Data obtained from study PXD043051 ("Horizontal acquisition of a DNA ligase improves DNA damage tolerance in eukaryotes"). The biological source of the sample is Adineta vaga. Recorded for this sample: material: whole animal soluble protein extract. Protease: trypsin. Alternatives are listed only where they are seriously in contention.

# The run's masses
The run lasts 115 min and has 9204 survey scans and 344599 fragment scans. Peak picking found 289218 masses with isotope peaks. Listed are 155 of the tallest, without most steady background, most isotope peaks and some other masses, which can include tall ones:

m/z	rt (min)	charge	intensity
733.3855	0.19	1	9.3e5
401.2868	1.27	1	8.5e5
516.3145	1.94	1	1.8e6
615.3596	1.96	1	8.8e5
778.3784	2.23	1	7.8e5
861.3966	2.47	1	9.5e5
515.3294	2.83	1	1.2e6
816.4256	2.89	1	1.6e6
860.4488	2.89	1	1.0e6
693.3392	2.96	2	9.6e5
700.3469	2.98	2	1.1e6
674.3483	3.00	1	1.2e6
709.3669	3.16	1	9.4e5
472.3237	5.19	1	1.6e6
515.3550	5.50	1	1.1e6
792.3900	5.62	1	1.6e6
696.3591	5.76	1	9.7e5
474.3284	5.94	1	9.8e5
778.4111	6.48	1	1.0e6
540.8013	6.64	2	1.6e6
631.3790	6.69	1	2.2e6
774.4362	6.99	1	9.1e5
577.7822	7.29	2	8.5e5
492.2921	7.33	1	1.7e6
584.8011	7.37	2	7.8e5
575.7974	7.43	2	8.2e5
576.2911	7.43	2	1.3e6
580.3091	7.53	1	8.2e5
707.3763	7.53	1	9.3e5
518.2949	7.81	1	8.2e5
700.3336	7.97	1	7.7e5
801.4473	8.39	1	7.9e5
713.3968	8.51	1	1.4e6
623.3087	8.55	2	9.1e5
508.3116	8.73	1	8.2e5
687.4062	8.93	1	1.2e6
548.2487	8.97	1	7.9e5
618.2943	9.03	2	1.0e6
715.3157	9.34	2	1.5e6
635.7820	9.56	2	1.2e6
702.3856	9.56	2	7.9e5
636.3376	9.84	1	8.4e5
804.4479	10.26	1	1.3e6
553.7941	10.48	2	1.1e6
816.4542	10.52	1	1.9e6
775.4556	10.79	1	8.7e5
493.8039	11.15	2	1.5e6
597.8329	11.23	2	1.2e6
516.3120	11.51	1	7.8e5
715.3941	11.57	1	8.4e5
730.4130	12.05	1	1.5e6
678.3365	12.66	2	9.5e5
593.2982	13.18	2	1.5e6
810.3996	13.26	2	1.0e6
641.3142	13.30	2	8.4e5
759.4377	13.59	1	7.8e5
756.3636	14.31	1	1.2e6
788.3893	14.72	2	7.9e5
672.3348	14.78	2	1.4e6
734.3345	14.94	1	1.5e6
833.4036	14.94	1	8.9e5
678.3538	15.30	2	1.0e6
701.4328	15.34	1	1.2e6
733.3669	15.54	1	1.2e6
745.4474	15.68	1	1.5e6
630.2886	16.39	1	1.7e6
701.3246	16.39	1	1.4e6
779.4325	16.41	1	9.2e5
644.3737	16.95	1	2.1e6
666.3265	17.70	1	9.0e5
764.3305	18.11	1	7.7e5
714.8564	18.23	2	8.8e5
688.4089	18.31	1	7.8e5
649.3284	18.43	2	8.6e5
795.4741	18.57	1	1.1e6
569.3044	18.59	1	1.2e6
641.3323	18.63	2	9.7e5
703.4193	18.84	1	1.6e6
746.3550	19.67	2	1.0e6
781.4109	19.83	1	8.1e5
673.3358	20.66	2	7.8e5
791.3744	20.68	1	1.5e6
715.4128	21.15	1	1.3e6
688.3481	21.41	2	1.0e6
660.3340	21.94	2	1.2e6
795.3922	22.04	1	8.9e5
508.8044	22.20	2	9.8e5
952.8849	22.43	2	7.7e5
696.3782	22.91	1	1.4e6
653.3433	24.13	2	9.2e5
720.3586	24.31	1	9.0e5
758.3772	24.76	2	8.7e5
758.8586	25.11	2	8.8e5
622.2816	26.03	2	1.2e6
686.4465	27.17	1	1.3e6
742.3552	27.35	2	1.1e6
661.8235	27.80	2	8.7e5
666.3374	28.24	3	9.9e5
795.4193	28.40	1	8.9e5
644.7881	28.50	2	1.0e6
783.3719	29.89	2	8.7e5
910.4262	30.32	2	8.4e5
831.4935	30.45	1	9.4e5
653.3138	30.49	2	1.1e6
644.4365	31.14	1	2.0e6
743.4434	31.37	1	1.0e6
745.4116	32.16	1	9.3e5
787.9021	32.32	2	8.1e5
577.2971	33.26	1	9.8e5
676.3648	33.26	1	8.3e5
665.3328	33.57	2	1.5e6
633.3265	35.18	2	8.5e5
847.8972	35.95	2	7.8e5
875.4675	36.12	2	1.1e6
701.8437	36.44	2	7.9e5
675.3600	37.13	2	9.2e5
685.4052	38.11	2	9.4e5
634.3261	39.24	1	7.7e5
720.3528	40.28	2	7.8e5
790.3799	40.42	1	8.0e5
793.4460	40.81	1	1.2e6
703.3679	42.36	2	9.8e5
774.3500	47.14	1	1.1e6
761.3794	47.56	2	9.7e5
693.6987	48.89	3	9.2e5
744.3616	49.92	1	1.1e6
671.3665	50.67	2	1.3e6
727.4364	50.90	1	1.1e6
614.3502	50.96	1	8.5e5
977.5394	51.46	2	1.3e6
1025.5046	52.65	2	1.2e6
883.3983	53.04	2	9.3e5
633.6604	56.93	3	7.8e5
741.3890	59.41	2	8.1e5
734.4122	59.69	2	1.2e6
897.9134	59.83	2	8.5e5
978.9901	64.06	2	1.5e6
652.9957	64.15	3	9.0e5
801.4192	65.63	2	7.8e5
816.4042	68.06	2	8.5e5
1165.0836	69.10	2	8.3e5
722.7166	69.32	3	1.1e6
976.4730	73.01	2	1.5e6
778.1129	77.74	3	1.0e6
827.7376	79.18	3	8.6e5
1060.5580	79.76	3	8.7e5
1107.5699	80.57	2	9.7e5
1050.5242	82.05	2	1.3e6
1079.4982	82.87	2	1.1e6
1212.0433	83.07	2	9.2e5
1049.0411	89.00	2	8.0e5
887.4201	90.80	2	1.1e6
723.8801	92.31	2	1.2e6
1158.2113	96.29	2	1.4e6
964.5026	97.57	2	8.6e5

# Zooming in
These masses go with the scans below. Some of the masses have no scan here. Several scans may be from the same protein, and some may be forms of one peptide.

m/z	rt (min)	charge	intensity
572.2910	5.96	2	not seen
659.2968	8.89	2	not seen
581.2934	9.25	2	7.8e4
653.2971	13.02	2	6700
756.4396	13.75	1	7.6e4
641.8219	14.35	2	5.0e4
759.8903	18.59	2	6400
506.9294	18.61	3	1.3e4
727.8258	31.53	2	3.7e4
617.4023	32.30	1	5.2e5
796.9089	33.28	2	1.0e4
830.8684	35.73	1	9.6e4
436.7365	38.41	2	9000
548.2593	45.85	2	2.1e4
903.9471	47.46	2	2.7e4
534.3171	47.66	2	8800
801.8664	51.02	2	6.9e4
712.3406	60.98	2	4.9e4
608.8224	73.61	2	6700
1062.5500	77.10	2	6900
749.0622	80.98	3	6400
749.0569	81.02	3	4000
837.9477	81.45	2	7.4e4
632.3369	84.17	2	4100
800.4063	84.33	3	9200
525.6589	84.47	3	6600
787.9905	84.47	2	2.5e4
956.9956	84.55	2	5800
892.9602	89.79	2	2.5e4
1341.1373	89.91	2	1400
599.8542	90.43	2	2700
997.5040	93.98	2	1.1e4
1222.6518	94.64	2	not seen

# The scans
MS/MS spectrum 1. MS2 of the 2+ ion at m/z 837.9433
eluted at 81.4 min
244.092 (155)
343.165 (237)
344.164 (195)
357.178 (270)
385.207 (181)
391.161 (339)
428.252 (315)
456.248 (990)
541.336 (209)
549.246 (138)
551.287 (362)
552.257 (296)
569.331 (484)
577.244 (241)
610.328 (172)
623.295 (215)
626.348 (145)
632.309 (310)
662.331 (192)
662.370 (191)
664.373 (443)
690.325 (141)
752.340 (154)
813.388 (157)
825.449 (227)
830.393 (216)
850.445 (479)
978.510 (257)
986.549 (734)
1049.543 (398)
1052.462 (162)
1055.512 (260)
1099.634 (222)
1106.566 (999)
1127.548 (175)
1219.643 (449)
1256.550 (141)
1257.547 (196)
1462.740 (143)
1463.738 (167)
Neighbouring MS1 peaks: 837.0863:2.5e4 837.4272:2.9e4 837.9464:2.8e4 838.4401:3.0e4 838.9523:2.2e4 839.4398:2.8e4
Match: VIDGAIGAQWLQEFK 0.99
Annotation:
551.287: y_4
664.373: y_5 +L
850.445: y_6 +W
978.510: y_7 +Q
1049.543: y_8 +A
1106.566: y_9 +G
1219.643: y_10 +I
610.328: y_10^2
1462.740: y_13 +DGA
385.207: b_4
456.248: b_5 +A
569.331: b_6 +I
626.348: b_7 +G
825.449: b_9 +AQ
428.252: a_5
541.336: a_6
244.092: internal-DGA
357.178: internal-IDGA
1463.738: y_13 13C
Probable co-eluting peptide: FNEWIPNIISSEVK (2+, m/z 838.44): b_3 391.161, b_4 577.244, y_6 662.370, b_5 690.325, y_9 986.549, y_10 1099.634

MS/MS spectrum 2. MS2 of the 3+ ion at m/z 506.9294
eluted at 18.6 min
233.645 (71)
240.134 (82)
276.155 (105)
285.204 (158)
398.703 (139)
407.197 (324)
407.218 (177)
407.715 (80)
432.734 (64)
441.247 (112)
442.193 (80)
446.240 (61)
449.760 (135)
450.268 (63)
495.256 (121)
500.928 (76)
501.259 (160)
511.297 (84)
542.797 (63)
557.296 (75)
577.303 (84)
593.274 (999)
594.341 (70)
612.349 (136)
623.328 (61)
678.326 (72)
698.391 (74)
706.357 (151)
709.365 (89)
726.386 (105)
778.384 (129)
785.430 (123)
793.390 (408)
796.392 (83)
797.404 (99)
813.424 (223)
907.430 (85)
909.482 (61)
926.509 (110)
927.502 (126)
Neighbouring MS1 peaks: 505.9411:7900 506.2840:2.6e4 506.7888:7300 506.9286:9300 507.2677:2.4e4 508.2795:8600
Match: KRPETNSIWMEK 0.99
Annotation:
276.155: y_2 +EK
407.197: y_3 +M
593.274: y_4 +W
706.357: y_5 +I
793.390: y_6 +S
907.430: y_7 +N
285.204: b_2 +KR
511.297: b_4 +PE
612.349: b_5 +T
726.386: b_6 +N
813.424: b_7 +S
407.218: b_7^2
926.509: b_8 +I
594.341: b_5-18
709.365: b_6-17
796.392: b_7-17
398.703: b_7-17^2
909.482: b_8-17
678.326: b_11-17^2
698.391: a_6
785.430: a_7
500.928: prec-18^3
501.259: prec-17^3
442.193: internal-PETN

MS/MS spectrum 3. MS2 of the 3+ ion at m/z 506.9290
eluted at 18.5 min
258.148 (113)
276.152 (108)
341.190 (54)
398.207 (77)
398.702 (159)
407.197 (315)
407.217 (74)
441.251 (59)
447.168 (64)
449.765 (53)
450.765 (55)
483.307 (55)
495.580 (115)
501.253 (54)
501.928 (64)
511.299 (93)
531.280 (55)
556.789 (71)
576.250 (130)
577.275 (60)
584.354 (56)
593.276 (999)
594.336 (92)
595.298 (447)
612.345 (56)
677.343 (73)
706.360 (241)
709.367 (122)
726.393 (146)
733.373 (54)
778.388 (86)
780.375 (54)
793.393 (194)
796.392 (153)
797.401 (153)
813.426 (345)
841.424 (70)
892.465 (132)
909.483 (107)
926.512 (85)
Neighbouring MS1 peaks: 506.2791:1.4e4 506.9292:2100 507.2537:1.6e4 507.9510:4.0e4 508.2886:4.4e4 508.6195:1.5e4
Same precursor as scan 2 and at about the same time. The peaks in common include that scan's b_7, b_7^2, b_8, y_2, y_3, y_4, y_5 and y_6.
Match: KRPETNSIWMEK 0.99
Annotation:
276.152: y_2 +EK
407.197: y_3 +M
593.276: y_4 +W
706.360: y_5 +I
793.393: y_6 +S
511.299: b_4
612.345: b_5 +T
726.393: b_6 +N
813.426: b_7 +S
407.217: b_7^2
926.512: b_8 +I
556.789: b_9^2 +W
258.148: y_2-18
576.250: y_4-17
594.336: b_5-18
709.367: b_6-17
796.392: b_7-17
398.207: b_7-18^2
398.702: b_7-17^2
909.483: b_8-17
483.307: a_4
584.354: a_5
501.253: prec-17^3
447.168: internal-WME
797.401: b_7-17 13C

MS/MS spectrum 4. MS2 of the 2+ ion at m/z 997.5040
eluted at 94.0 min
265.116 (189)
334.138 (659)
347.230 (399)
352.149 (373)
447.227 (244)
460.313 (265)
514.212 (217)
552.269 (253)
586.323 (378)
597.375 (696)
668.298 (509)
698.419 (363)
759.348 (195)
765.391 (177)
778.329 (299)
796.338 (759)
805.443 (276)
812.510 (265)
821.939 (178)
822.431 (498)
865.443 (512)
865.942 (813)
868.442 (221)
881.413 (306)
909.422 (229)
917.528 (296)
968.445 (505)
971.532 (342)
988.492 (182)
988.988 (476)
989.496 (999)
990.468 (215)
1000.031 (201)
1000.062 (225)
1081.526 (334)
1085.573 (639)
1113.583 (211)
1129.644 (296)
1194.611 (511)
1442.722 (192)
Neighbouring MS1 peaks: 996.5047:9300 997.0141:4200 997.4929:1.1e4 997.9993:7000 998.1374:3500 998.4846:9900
Match: TYSLSDEINC(cam)LTHLLSK 0.99
Annotation:
347.230: y_3 +LSK
460.313: y_4 +L
597.375: y_5 +H
698.419: y_6 +T
971.532: y_8 +C(cam)L
1085.573: y_9 +N
1442.722: y_12 +DEI
765.391: y_13^2 +S
821.939: y_14^2 +L
865.443: y_15^2 +S
265.116: b_2 +TY
352.149: b_3 +S
552.269: b_5 +LS
796.338: b_7 +DE
909.422: b_8 +I
334.138: b_3-18
447.227: b_4-18
778.329: b_7-18
988.492: prec-18^2
988.988: prec-17^2
865.942: y_15^2 13C
989.496: prec-17^2 13C

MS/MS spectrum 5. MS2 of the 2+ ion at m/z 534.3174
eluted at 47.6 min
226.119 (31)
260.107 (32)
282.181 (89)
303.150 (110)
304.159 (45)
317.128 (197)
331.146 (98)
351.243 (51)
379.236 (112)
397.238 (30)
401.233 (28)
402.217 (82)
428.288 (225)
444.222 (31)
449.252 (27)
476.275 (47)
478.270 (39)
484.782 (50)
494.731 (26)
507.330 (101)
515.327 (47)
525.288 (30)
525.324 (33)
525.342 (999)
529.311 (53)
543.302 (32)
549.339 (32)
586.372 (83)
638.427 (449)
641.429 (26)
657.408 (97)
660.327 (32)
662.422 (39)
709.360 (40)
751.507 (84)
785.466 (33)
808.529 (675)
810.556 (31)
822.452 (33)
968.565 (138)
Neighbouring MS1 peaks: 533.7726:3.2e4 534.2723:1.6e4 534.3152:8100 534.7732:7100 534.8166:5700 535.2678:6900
Match: VC(cam)GILPAPIK 0.99
Annotation:
428.288: y_4
525.342: y_5 +P
638.427: y_6 +L
751.507: y_7 +I
808.529: y_8 +G
968.565: y_9 +C(cam)
484.782: y_9^2
260.107: b_2 +VC(cam)
317.128: b_3 +G
543.302: b_5 +IL
476.275: y_9-17^2
525.288: b_5-18
282.181: internal-LPA
331.146: internal-C(cam)GI
379.236: internal-LPAP

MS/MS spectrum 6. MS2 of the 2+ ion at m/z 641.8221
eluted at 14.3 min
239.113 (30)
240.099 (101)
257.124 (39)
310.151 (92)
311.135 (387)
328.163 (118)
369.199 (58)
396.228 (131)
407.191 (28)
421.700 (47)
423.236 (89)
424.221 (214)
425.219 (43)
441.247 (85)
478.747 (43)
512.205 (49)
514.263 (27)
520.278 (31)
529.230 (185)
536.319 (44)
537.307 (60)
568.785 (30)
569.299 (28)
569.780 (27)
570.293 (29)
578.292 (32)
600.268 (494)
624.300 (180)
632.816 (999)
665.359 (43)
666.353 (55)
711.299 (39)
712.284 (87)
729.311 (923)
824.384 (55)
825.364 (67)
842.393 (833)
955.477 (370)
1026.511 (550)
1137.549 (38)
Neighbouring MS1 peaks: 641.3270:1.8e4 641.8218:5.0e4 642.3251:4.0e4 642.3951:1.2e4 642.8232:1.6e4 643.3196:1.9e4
Match: QQALLEAC(cam)GHR 0.99
Annotation:
369.199: y_3 +GHR
529.230: y_4 +C(cam)
600.268: y_5 +A
729.311: y_6 +E
842.393: y_7 +L
421.700: y_7^2
955.477: y_8 +L
1026.511: y_9 +A
257.124: b_2 +QQ
328.163: b_3 +A
441.247: b_4 +L
512.205: y_4-17
711.299: y_6-18
712.284: y_6-17
824.384: y_7-18
825.364: y_7-17
1137.549: y_10-17
568.785: y_10-18^2
239.113: b_2-18
240.099: b_2-17
310.151: b_3-18
311.135: b_3-17
423.236: b_4-18
424.221: b_4-17
536.319: b_5-18
537.307: b_5-17
665.359: b_6-18
632.816: prec-18^2

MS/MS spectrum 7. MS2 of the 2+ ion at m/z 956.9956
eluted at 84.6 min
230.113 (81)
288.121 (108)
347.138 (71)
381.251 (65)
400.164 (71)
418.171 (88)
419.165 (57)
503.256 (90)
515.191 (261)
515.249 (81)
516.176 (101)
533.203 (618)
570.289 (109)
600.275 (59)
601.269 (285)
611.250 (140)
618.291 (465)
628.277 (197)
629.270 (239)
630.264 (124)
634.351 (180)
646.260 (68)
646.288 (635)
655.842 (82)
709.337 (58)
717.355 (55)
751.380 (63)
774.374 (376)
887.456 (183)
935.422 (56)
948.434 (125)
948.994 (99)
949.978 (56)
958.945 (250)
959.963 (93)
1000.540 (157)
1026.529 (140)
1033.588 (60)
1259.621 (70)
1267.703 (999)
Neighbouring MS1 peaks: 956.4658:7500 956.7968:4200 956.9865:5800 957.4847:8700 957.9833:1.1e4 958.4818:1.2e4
Match: NMTADIPGLLIGVDNDVR 0.99
Annotation:
503.256: y_4
618.291: y_5 +D
717.355: y_6 +V
774.374: y_7 +G
887.456: y_8 +I
1000.540: y_9 +L
1267.703: y_12 +PGL
634.351: y_12^2
347.138: b_3 +NMT
418.171: b_4 +A
533.203: b_5 +D
646.288: b_6 +I
1026.529: b_10
600.275: y_5-18
400.164: b_4-18
515.191: b_5-18
516.176: b_5-17
628.277: b_6-18
629.270: b_6-17
288.121: internal-TAD
381.251: internal-IPGL

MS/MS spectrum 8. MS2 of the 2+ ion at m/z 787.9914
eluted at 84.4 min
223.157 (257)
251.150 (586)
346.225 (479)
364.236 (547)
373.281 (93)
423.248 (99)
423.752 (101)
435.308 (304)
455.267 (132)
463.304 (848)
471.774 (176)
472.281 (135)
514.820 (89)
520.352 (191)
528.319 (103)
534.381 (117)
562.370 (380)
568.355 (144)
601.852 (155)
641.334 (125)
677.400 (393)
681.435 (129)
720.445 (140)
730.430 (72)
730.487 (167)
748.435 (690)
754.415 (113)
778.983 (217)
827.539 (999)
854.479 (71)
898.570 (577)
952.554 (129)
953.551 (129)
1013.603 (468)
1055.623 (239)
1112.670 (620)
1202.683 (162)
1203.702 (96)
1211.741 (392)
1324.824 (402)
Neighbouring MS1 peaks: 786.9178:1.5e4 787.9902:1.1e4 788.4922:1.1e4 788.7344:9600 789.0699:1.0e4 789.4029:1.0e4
Match: HLLVVDAPPLFILK 0.99
Annotation:
373.281: y_3 +ILK
520.352: y_4 +F
730.487: y_6 +PL
827.539: y_7 +P
898.570: y_8 +A
1013.603: y_9 +D
1112.670: y_10 +V
1211.741: y_11 +V
1324.824: y_12 +L
251.150: b_2 +HL
364.236: b_3 +L
463.304: b_4 +V
562.370: b_5 +V
677.400: b_6 +D
748.435: b_7 +A
423.248: b_8^2 +P
471.774: b_9^2 +P
1055.623: b_10 +L
528.319: b_10^2
1202.683: b_11 +F
601.852: b_11^2
346.225: b_3-18
730.430: b_7-18
223.157: a_2
435.308: a_4
720.445: a_7
778.983: prec-18^2
455.267: internal-PPLF
681.435: internal-PPLFIL
423.752: b_8^2 13C

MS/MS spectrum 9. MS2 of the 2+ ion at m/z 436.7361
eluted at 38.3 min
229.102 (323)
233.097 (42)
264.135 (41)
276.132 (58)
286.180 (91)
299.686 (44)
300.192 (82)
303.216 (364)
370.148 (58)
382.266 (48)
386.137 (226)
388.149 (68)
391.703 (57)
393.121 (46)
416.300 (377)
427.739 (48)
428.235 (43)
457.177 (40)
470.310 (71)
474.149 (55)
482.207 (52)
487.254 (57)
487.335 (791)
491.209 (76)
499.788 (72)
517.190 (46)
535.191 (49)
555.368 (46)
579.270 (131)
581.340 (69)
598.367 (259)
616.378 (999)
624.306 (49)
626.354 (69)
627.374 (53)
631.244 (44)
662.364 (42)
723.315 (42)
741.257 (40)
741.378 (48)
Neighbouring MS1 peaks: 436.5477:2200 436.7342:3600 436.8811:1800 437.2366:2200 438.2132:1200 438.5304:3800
Match: no peptide assigned

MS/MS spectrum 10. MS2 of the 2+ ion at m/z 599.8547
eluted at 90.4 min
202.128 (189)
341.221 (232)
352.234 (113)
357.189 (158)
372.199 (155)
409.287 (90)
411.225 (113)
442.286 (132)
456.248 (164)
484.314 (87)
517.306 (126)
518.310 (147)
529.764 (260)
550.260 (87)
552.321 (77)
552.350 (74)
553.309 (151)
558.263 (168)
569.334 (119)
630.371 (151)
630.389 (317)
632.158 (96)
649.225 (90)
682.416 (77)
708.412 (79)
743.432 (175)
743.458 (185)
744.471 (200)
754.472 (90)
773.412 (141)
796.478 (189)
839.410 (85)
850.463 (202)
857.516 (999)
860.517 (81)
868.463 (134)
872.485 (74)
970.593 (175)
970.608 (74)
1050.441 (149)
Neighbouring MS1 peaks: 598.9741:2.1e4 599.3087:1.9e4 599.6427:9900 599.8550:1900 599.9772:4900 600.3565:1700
Match: DLLNIIEQIK 0.99
Annotation:
517.306: y_4
630.389: y_5 +I
743.458: y_6 +I
857.516: y_7 +N
970.593: y_8 +L
456.248: b_4
569.334: b_5 +I
682.416: b_6 +I
341.221: internal-LLN

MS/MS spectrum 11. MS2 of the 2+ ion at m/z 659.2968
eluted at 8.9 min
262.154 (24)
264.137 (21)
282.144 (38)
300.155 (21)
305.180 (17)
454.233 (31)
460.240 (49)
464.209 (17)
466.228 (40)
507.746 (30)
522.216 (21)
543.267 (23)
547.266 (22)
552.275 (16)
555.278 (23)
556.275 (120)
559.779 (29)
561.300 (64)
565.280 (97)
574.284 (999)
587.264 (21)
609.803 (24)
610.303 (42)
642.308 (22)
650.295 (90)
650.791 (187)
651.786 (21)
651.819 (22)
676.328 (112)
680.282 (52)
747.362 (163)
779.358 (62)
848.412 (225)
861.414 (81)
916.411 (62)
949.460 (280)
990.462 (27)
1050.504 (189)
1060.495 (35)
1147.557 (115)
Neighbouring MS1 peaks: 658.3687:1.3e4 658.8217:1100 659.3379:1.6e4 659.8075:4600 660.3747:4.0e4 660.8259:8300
Match: QC(cam)IHVTDSDSR 0.90
Annotation:
262.154: y_2 +SR
464.209: y_4 +SD
680.282: y_6 +TD
779.358: y_7 +V
916.411: y_8 +H
522.216: b_4-17
650.295: prec-18^2
650.791: prec-17^2

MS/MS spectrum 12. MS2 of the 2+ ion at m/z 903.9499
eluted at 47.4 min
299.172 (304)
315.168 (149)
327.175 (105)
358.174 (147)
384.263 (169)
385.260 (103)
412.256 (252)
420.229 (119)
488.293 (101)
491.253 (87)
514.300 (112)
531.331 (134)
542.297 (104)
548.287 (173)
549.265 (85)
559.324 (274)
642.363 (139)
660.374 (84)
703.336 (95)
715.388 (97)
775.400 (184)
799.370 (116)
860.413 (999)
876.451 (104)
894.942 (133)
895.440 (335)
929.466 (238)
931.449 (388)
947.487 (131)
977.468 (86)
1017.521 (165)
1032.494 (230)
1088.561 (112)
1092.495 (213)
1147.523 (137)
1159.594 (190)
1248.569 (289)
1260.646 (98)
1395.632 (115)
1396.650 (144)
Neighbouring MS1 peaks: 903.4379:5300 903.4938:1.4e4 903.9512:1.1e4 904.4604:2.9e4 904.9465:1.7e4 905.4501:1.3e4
Match: IMTQQLDDSNIQC(cam)IK 0.90
Annotation:
420.229: y_3 +C(cam)IK
548.287: y_4 +Q
775.400: y_6 +NI
977.468: y_8 +DS
1092.495: y_9 +D
715.388: b_6
894.942: prec-18^2
895.440: prec-17^2

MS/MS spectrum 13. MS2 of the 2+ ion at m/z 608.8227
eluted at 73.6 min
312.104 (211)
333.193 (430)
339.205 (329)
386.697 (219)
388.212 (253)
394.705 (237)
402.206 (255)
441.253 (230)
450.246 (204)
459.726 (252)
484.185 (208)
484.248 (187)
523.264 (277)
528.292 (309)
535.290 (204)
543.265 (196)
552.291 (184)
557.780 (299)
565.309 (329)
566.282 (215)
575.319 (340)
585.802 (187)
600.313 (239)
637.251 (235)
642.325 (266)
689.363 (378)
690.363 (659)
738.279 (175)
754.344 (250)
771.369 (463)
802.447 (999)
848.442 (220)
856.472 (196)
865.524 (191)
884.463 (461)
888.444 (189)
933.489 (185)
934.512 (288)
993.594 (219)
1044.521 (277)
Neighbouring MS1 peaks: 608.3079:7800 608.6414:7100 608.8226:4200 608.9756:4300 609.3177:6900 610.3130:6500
Match: SLT(-h2o)MLNELWK 0.65 / S(-h2o)LTMLNELWK 0.25
Annotation, taking the likeliest candidate:
333.193: y_2 +WK
575.319: y_4 +EL
689.363: y_5 +N
802.447: y_6 +L
933.489: y_7 +M
565.309: y_9^2 +LT(-h2o)
528.292: b_5
642.325: b_6 +N
771.369: b_7 +E
884.463: b_8 +L
754.344: b_7-17
600.313: prec-17^2
441.253: internal-LT(-h2o)ML

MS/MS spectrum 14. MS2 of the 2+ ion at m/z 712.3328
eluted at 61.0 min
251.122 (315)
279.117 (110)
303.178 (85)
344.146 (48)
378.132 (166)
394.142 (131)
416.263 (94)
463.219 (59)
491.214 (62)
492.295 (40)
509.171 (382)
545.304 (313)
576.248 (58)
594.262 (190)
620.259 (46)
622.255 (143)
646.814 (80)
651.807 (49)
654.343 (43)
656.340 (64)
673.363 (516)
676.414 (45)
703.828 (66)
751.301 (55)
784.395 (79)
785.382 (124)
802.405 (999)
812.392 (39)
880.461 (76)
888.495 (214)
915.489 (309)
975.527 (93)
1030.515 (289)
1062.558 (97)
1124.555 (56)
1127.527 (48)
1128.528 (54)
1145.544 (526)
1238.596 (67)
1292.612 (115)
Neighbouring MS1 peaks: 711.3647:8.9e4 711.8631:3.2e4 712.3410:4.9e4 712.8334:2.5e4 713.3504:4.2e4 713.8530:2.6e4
Match: MFDDIEQEIQR 0.99
Annotation:
303.178: y_2 +QR
416.263: y_3 +I
545.304: y_4 +E
673.363: y_5 +Q
802.405: y_6 +E
915.489: y_7 +I
1030.515: y_8 +D
1145.544: y_9 +D
1292.612: y_10 +F
646.814: y_10^2
279.117: b_2 +MF
394.142: b_3 +D
509.171: b_4 +D
622.255: b_5 +I
751.301: b_6 +E
656.340: y_5-17
784.395: y_6-18
785.382: y_6-17
1127.527: y_9-18
1128.528: y_9-17
251.122: a_2
594.262: a_5
344.146: internal-DDI
378.132: internal-FDD
491.214: internal-FDDI

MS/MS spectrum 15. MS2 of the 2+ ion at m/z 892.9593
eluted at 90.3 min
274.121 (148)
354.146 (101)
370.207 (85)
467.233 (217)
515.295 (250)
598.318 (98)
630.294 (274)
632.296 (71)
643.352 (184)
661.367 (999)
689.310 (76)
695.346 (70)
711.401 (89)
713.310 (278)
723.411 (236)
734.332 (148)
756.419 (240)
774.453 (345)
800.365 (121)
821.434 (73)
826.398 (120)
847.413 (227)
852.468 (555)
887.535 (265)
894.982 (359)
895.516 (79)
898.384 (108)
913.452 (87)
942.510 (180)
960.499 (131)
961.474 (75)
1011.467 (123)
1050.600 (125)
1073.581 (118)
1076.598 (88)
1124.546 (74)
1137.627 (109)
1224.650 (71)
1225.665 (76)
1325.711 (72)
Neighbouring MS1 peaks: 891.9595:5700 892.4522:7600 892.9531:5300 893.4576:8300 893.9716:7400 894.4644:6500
Match: LC(cam)WTSSYLLPEFIR 0.99
Annotation:
661.367: y_5
774.453: y_6 +L
887.535: y_7 +L
1050.600: y_8 +Y
1137.627: y_9 +S
1224.650: y_10 +S
1325.711: y_11 +T
274.121: b_2 +LC(cam)
898.384: b_7
1011.467: b_8 +L
1124.546: b_9 +L
643.352: y_5-18

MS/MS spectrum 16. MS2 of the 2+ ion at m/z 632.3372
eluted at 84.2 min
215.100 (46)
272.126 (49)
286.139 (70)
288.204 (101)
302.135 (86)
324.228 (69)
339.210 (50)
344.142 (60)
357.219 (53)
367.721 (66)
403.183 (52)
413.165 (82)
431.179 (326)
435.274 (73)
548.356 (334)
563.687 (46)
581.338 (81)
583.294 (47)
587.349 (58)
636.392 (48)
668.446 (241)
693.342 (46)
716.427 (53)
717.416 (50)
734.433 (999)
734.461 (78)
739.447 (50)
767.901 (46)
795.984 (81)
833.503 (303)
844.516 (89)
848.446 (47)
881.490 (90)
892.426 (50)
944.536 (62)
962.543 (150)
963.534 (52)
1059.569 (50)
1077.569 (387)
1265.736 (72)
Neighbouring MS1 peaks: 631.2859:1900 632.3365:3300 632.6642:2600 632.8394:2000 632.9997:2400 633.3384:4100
Match: SVDEVWLFLR 0.99
Annotation:
288.204: y_2 +LR
435.274: y_3 +F
548.356: y_4 +L
734.433: y_5 +W
367.721: y_5^2
833.503: y_6 +V
962.543: y_7 +E
1077.569: y_8 +D
302.135: b_3 +SVD
431.179: b_4 +E
717.416: y_5-17
944.536: y_7-18
1059.569: y_8-18
413.165: b_4-18
403.183: a_4
344.142: internal-VDE

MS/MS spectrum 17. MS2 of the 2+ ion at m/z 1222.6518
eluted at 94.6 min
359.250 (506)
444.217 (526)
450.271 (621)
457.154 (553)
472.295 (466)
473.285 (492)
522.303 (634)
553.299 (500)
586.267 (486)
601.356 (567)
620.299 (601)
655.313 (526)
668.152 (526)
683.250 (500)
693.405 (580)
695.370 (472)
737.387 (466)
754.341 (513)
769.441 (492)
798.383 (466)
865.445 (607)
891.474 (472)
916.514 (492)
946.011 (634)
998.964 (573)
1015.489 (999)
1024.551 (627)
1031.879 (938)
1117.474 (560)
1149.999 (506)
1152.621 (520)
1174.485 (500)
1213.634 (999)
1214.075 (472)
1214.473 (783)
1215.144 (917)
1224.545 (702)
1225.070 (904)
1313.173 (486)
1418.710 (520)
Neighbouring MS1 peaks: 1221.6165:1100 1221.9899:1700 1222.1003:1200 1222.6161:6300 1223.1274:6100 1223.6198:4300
Match: LPNDLSMLENTNILYLQPLSR 0.55 / WSSKSNLNVTIWETSFKIFR with an M+1 precursor 0.10
Annotation, taking the likeliest candidate:
472.295: y_4
553.299: b_5
754.341: b_7-17
1213.634: prec-18^2

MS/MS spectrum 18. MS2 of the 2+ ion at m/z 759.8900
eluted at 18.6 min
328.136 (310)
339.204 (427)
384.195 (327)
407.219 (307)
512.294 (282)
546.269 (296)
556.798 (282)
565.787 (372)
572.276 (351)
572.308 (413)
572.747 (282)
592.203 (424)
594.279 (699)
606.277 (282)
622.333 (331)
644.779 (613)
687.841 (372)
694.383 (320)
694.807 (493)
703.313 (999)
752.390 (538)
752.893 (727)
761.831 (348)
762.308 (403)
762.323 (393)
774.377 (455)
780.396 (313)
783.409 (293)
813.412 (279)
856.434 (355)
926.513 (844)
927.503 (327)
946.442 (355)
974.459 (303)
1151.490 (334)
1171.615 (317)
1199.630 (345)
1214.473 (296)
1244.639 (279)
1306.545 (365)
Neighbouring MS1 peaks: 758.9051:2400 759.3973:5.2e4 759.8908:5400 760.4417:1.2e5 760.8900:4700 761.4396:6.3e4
Same neutral mass as scan 3, in a different charge state and at about the same time. Shared peaks include that scan's b_7, b_7^2, b_8 and b_9^2.
Match: KRPETNSIWMEK 0.90
Annotation:
813.412: b_7
407.219: b_7^2
926.513: b_8 +I
556.798: b_9^2 +W

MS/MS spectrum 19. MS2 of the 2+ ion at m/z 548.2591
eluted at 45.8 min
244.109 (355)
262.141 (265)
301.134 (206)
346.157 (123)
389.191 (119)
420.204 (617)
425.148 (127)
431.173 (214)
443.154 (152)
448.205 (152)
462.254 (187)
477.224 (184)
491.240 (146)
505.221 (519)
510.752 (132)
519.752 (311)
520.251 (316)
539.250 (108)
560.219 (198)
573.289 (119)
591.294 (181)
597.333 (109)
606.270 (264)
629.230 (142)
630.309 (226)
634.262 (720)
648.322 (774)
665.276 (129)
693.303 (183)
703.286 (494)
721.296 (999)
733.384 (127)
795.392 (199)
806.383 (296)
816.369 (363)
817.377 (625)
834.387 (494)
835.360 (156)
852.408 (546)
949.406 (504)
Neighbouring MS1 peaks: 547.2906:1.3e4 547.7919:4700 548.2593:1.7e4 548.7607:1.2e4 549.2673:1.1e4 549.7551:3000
Match: GGFGWTDIDK 0.99
Annotation:
262.141: y_2 +DK
591.294: y_5 +TDI
389.191: y_6^2 +W
491.240: y_8^2 +FG
519.752: y_9^2 +G
505.221: b_5
606.270: b_6 +T
721.296: b_7 +D
834.387: b_8 +I
949.406: b_9 +D
573.289: y_5-18
817.377: y_7-17
510.752: y_9-18^2
244.109: b_3-18
301.134: b_4-18
703.286: b_7-18
816.369: b_8-18
477.224: a_5
693.303: a_7
806.383: a_8
539.250: prec-18^2
520.251: y_9^2 13C

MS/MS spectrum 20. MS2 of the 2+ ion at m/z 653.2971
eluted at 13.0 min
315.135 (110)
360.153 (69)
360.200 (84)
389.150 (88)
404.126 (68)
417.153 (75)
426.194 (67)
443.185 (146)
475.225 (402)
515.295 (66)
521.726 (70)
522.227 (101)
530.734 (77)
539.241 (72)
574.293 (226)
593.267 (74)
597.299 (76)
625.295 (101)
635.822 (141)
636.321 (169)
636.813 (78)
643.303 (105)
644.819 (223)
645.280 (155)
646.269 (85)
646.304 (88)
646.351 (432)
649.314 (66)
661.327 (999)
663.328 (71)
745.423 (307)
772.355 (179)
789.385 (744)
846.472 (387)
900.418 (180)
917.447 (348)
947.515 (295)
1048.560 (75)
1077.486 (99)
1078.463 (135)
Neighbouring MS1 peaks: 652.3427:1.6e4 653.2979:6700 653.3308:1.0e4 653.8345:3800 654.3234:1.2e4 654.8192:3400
Match: LDC(cam)QQSVDNAR 0.99
Annotation:
360.200: y_3 +NAR
475.225: y_4 +D
574.293: y_5 +V
661.327: y_6 +S
789.385: y_7 +Q
917.447: y_8 +Q
1077.486: y_9 +C(cam)
539.241: y_9^2
389.150: b_3 +LDC(cam)
772.355: y_7-17
900.418: y_8-17
530.734: y_9-17^2
404.126: internal-DC(cam)Q
417.153: internal-C(cam)QQ

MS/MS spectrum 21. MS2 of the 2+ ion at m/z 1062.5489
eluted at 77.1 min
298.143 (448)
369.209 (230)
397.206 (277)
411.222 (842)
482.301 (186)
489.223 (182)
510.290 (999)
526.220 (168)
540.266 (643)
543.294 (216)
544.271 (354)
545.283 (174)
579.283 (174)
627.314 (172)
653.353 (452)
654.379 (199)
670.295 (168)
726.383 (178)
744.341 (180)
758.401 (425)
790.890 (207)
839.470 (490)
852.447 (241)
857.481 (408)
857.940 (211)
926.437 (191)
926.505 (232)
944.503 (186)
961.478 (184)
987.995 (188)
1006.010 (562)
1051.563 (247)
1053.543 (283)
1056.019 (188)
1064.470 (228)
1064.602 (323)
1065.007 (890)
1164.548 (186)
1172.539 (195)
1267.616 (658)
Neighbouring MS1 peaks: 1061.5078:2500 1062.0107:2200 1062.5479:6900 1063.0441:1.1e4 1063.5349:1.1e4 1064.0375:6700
Match: IPAEVFTVSQAEQAIEYTK 0.99
Annotation:
540.266: y_4
653.353: y_5 +I
852.447: y_7 +QA
1267.616: y_11
1006.010: y_18^2
411.222: b_4
510.290: b_5 +V
758.401: b_7 +FT
857.481: b_8 +V
944.503: b_9 +S
839.470: b_8-18
926.505: b_9-18
1053.543: prec-18^2
397.206: internal-PAEV

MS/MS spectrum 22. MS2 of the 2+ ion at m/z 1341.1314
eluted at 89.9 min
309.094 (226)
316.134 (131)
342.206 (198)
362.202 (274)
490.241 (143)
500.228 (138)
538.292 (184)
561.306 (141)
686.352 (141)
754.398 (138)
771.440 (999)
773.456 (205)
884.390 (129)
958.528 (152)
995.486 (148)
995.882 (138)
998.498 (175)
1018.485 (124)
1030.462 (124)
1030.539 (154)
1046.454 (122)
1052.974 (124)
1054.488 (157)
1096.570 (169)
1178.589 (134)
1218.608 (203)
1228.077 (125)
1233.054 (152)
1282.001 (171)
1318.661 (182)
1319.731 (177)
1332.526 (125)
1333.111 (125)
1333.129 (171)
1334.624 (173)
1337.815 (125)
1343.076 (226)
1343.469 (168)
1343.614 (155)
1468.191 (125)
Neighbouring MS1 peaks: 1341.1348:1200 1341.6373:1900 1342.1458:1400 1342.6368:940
Match: DILSQQYEQLVC(cam)C(cam)SWPIAQQSK 0.60
Annotation:
362.202: y_3 +QSK
561.306: y_5 +AQ
771.440: y_7 +PI
342.206: b_3 +DIL
1218.608: b_10
754.398: y_7-17
1054.488: y_17-17^2

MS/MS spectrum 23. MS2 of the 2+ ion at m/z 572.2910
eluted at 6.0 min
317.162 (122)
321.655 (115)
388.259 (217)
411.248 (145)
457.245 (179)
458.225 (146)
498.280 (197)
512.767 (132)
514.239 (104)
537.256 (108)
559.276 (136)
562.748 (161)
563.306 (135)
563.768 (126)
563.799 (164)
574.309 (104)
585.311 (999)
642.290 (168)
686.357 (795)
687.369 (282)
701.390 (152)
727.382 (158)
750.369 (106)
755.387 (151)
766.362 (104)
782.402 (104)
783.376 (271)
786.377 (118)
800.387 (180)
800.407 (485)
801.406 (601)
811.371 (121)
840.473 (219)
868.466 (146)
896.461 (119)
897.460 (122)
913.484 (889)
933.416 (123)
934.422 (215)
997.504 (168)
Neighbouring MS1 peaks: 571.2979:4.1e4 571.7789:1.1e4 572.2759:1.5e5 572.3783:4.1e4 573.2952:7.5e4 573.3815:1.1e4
Match: TELNTSSHVR 0.98
Annotation:
411.248: y_3 +HVR
498.280: y_4 +S
585.311: y_5 +S
686.357: y_6 +T
800.407: y_7 +N
913.484: y_8 +L
457.245: y_8^2
458.225: b_4
559.276: b_5 +T
782.402: y_7-18
783.376: y_7-17
896.461: y_8-17
512.767: y_9-18^2
563.768: prec-17^2
897.460: y_8-17 13C

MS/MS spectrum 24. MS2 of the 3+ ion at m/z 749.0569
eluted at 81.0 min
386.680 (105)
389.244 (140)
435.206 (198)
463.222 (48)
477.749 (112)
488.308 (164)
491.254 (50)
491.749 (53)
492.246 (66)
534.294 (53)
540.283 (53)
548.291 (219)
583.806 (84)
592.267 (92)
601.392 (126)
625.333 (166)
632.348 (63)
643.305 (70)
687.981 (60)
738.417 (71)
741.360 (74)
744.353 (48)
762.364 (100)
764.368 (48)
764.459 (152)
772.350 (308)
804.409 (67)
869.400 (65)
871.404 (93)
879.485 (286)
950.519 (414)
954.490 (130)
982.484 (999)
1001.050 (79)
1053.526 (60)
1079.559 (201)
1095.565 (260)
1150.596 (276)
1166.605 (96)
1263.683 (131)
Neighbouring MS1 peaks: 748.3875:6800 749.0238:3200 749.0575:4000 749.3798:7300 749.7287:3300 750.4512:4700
Match: unassigned

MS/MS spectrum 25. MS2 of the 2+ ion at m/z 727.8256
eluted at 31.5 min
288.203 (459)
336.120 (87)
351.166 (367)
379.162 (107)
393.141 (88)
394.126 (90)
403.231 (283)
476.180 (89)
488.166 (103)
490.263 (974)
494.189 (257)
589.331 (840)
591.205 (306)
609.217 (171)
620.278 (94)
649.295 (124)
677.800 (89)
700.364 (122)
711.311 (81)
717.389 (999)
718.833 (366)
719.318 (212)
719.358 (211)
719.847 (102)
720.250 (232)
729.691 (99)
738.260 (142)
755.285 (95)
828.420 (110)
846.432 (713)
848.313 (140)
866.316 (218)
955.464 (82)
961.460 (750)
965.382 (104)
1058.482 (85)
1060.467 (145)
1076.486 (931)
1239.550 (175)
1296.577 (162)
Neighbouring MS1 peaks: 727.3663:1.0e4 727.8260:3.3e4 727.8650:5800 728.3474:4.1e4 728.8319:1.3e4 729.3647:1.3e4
Match: TGGYDDEQVSDIR 0.99
Annotation:
288.203: y_2 +IR
403.231: y_3 +D
490.263: y_4 +S
589.331: y_5 +V
717.389: y_6 +Q
846.432: y_7 +E
961.460: y_8 +D
1076.486: y_9 +D
1239.550: y_10 +Y
620.278: y_10^2
1296.577: y_11 +G
379.162: b_4
494.189: b_5 +D
609.217: b_6 +D
738.260: b_7 +E
866.316: b_8 +Q
965.382: b_9 +V
700.364: y_6-17
828.420: y_7-18
1058.482: y_9-18
476.180: b_5-18
591.205: b_6-18
720.250: b_7-18
848.313: b_8-18
351.166: a_4
719.318: prec-17^2
336.120: internal-GYD
393.141: internal-GGYD
394.126: internal-YDD
488.166: internal-DDEQ

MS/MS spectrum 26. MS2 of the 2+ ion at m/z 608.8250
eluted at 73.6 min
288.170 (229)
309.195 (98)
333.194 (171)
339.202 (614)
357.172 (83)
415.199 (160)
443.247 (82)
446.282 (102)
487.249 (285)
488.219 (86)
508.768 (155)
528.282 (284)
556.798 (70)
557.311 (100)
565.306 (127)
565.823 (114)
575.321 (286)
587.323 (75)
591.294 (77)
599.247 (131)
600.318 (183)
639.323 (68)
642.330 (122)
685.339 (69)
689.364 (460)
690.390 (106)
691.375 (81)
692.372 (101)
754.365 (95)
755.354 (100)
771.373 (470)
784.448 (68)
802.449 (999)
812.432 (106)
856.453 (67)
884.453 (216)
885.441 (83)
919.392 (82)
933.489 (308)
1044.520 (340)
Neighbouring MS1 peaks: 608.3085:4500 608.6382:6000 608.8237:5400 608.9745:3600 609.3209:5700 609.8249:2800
Match: SLT(-h2o)MLNELWK 0.85 / S(-h2o)LTMLNELWK 0.05
Annotation, taking the likeliest candidate:
333.194: y_2 +WK
446.282: y_3 +L
575.321: y_4 +E
689.364: y_5 +N
802.449: y_6 +L
933.489: y_7 +M
508.768: y_8^2 +T(-h2o)
565.306: y_9^2 +L
415.199: b_4
528.282: b_5 +L
642.330: b_6 +N
771.373: b_7 +E
884.453: b_8 +L
557.311: y_4-18
556.798: y_9-17^2
600.318: prec-17^2
488.219: internal-MLNE

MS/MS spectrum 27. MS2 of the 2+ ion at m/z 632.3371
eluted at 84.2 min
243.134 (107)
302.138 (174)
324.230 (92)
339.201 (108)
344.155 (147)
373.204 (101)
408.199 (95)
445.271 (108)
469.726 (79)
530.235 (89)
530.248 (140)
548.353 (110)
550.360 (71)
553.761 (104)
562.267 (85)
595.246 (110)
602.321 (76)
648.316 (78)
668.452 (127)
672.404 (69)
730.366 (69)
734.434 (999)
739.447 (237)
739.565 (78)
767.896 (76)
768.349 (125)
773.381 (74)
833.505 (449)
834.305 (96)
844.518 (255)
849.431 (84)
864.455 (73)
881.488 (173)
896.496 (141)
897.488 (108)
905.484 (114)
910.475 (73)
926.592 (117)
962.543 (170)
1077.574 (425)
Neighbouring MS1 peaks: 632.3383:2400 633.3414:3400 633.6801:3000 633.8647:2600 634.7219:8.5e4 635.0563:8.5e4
The same precursor as scan 16 and at about the same time. Shared peaks include that scan's b_3, y_4, y_5, y_6, y_7 and y_8.
Match: SVDEVWLFLR 0.99
Annotation:
548.353: y_4
734.434: y_5 +W
833.505: y_6 +V
962.543: y_7 +E
1077.574: y_8 +D
302.138: b_3 +SVD
530.248: b_5 +EV

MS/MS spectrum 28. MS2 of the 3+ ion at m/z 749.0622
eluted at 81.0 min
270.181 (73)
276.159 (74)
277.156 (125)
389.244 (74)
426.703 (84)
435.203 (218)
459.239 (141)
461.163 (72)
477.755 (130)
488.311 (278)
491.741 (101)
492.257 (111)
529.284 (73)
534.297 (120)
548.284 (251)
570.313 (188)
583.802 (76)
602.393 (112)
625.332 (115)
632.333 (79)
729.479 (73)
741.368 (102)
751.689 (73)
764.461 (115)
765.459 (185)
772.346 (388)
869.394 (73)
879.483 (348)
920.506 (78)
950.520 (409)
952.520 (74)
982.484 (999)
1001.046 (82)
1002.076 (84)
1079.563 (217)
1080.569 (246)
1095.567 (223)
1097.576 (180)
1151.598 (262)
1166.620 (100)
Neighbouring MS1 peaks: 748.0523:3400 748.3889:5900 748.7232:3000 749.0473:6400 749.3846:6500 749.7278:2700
Match: none found

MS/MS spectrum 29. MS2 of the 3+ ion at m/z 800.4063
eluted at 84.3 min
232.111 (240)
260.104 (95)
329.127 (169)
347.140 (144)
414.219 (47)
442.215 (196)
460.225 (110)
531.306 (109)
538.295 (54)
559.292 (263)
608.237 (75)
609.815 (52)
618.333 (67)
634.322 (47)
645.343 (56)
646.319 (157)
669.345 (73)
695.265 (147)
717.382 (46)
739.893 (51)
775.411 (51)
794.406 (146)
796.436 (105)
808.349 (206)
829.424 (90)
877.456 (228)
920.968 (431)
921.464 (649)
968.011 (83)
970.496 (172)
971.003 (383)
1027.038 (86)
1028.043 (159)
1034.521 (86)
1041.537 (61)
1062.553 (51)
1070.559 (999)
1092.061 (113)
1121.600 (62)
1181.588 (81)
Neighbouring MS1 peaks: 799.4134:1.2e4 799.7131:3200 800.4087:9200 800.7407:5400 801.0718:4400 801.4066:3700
Match: no confident match

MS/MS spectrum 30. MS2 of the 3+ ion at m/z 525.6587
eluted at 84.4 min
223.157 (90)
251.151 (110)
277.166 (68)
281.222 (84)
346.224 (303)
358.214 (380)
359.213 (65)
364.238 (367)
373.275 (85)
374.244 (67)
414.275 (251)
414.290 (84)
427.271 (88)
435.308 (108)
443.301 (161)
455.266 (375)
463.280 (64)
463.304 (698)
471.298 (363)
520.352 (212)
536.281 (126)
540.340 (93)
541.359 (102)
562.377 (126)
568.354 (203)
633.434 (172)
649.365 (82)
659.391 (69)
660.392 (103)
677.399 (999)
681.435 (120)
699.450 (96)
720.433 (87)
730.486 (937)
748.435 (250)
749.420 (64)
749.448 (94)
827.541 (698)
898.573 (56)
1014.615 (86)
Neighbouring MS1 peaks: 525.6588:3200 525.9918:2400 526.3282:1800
Same neutral mass as scan 8, at another charge and at about the same time. Shared peaks include scan 8's b_5, b_6, b_7, y_3, y_4, y_6, y_7 and y_8.
Match: HLLVVDAPPLFILK 0.99
Annotation:
373.275: y_3 +ILK
520.352: y_4 +F
633.434: y_5 +L
730.486: y_6 +P
827.541: y_7 +P
414.275: y_7^2
898.573: y_8 +A
251.151: b_2 +HL
364.238: b_3 +L
463.304: b_4 +V
562.377: b_5 +V
677.399: b_6 +D
748.435: b_7 +A
346.224: b_3-18
659.391: b_6-18
223.157: a_2
435.308: a_4
358.214: internal-PLF
374.244: internal-LFI
455.266: internal-PPLF
471.298: internal-PLFI
568.354: internal-PPLFI
681.435: internal-PPLFIL

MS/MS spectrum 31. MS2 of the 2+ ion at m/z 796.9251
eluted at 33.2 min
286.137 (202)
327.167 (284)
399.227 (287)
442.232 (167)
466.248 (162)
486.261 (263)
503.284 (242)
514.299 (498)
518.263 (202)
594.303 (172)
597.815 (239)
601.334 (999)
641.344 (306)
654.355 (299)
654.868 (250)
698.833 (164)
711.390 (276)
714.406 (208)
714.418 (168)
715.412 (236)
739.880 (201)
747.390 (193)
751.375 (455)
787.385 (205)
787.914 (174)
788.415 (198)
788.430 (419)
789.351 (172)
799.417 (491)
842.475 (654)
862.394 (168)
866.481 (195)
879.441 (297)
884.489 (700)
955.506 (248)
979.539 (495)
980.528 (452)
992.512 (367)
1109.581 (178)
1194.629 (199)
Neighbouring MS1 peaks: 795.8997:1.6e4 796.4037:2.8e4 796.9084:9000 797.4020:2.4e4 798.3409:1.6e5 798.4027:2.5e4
Match: VGEISQHQLSPIER 0.99
Annotation:
514.299: y_4
601.334: y_5 +S
714.418: y_6 +L
842.475: y_7 +Q
979.539: y_8 +H
1194.629: y_10 +SQ
597.815: y_10^2
654.355: y_11^2 +I
747.390: y_13^2 +GE
286.137: b_3 +VGE
399.227: b_4 +I
486.261: b_5 +S
751.375: b_7 +QH
879.441: b_8 +Q
992.512: b_9 +L
862.394: b_8-17
787.914: prec-18^2
788.415: prec-17^2

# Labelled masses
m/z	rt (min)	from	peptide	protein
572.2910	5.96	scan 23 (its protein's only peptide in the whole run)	TELNTSSHVR	Calpain catalytic domain-containing protein (A0A815MCF1) (rests on one peptide)
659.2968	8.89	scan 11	QC(cam)IHVTDSDSR	J domain-containing protein (A0A813RVG0)
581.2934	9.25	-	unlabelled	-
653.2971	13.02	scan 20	LDC(cam)QQSVDNAR	Uncharacterized protein (A0A814RKG1)
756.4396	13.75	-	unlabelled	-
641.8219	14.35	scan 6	QQALLEAC(cam)GHR	AIG1-type G domain-containing protein (A0A814PEE7)
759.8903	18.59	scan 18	KRPETNSIWMEK	Acetyltransferase component of pyruvate dehydrogenase complex (A0A815NT39)
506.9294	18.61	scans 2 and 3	KRPETNSIWMEK	Acetyltransferase component of pyruvate dehydrogenase complex (A0A815NT39)
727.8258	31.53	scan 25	TGGYDDEQVSDIR	a variant or close relative of Acetyltransferase component of pyruvate dehydrogenase complex (A0A815NT39)
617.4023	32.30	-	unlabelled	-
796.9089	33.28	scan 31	VGEISQHQLSPIER	Uncharacterized protein (A0A814RKG1)
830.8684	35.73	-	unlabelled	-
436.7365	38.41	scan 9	unlabelled	-
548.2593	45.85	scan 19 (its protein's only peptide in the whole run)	GGFGWTDIDK	Cytochrome b561 domain-containing protein (A0A814GRR7) (rests on one peptide)
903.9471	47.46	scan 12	IMTQQLDDSNIQC(cam)IK	J domain-containing protein (A0A813RVG0)
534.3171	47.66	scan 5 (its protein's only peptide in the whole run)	VC(cam)GILPAPIK	Proactivator polypeptide (A0A818WTT8) (rests on one peptide)
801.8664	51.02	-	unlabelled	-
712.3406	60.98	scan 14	MFDDIEQEIQR	AIG1-type G domain-containing protein (A0A814PEE7)
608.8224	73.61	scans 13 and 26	SLT(-h2o)MLNELWK (site uncertain)	AIG1-type G domain-containing protein (A0A814PEE7)
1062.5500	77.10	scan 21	IPAEVFTVSQAEQAIEYTK	J domain-containing protein (A0A813RVG0)
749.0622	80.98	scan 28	unlabelled	-
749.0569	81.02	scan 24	unlabelled	-
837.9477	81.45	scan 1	VIDGAIGAQWLQEFK	Acetyltransferase component of pyruvate dehydrogenase complex (A0A815NT39)
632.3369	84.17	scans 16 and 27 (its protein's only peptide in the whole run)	SVDEVWLFLR	Phytanoyl-CoA dioxygenase (A0A815D9S8) (rests on one peptide)
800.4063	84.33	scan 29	unlabelled	-
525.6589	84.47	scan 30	HLLVVDAPPLFILK	AIG1-type G domain-containing protein (A0A814PEE7)
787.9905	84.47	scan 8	HLLVVDAPPLFILK	AIG1-type G domain-containing protein (A0A814PEE7)
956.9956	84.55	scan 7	NMTADIPGLLIGVDNDVR	J domain-containing protein (A0A813RVG0)
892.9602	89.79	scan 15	LC(cam)WTSSYLLPEFIR	J domain-containing protein (A0A813RVG0)
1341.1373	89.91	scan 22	DILSQQYEQLVC(cam)C(cam)SWPIAQQSK (uncertain)	J domain-containing protein (A0A813RVG0), if the peptide is right
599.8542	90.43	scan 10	DLLNIIEQIK	J domain-containing protein (A0A813RVG0)
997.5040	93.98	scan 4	TYSLSDEINC(cam)LTHLLSK	a variant or close relative of Uncharacterized protein (A0A814RKG1)
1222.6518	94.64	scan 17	LPNDLSMLENTNILYLQPLSR (uncertain)	J domain-containing protein (A0A813RVG0), if the peptide is right

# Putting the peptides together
- Scans 1, 2, 3, 18 and 25: 3 peptides of Acetyltransferase component of pyruvate dehydrogenase complex (BJG266_LOCUS39975, A0A815NT39, Adineta steineri) or of its close relatives.
- Scans 4, 20 and 31: 3 peptides of Uncharacterized protein (EDS130_LOCUS21754, A0A814RKG1, Adineta ricciae) or of its close relatives.
- Scans 6, 8, 13, 14, 26 and 30: 4 peptides of AIG1-type G domain-containing protein (EDS130_LOCUS21962, A0A814PEE7, Adineta ricciae). These scans cover residues 69-82, 167-177, 198-207 and 216-226 of its 302 residues.
- Scans 7, 10, 11, 12, 15 and 21: 6 peptides of J domain-containing protein (EDS130_LOCUS4098, A0A813RVG0, Adineta ricciae). These scans cover residues 300-314, 360-370, 1345-1354, 1922-1935, 2952-2969 and 2996-3014 of its 3026 residues. Scans 17 and 22 may belong here too.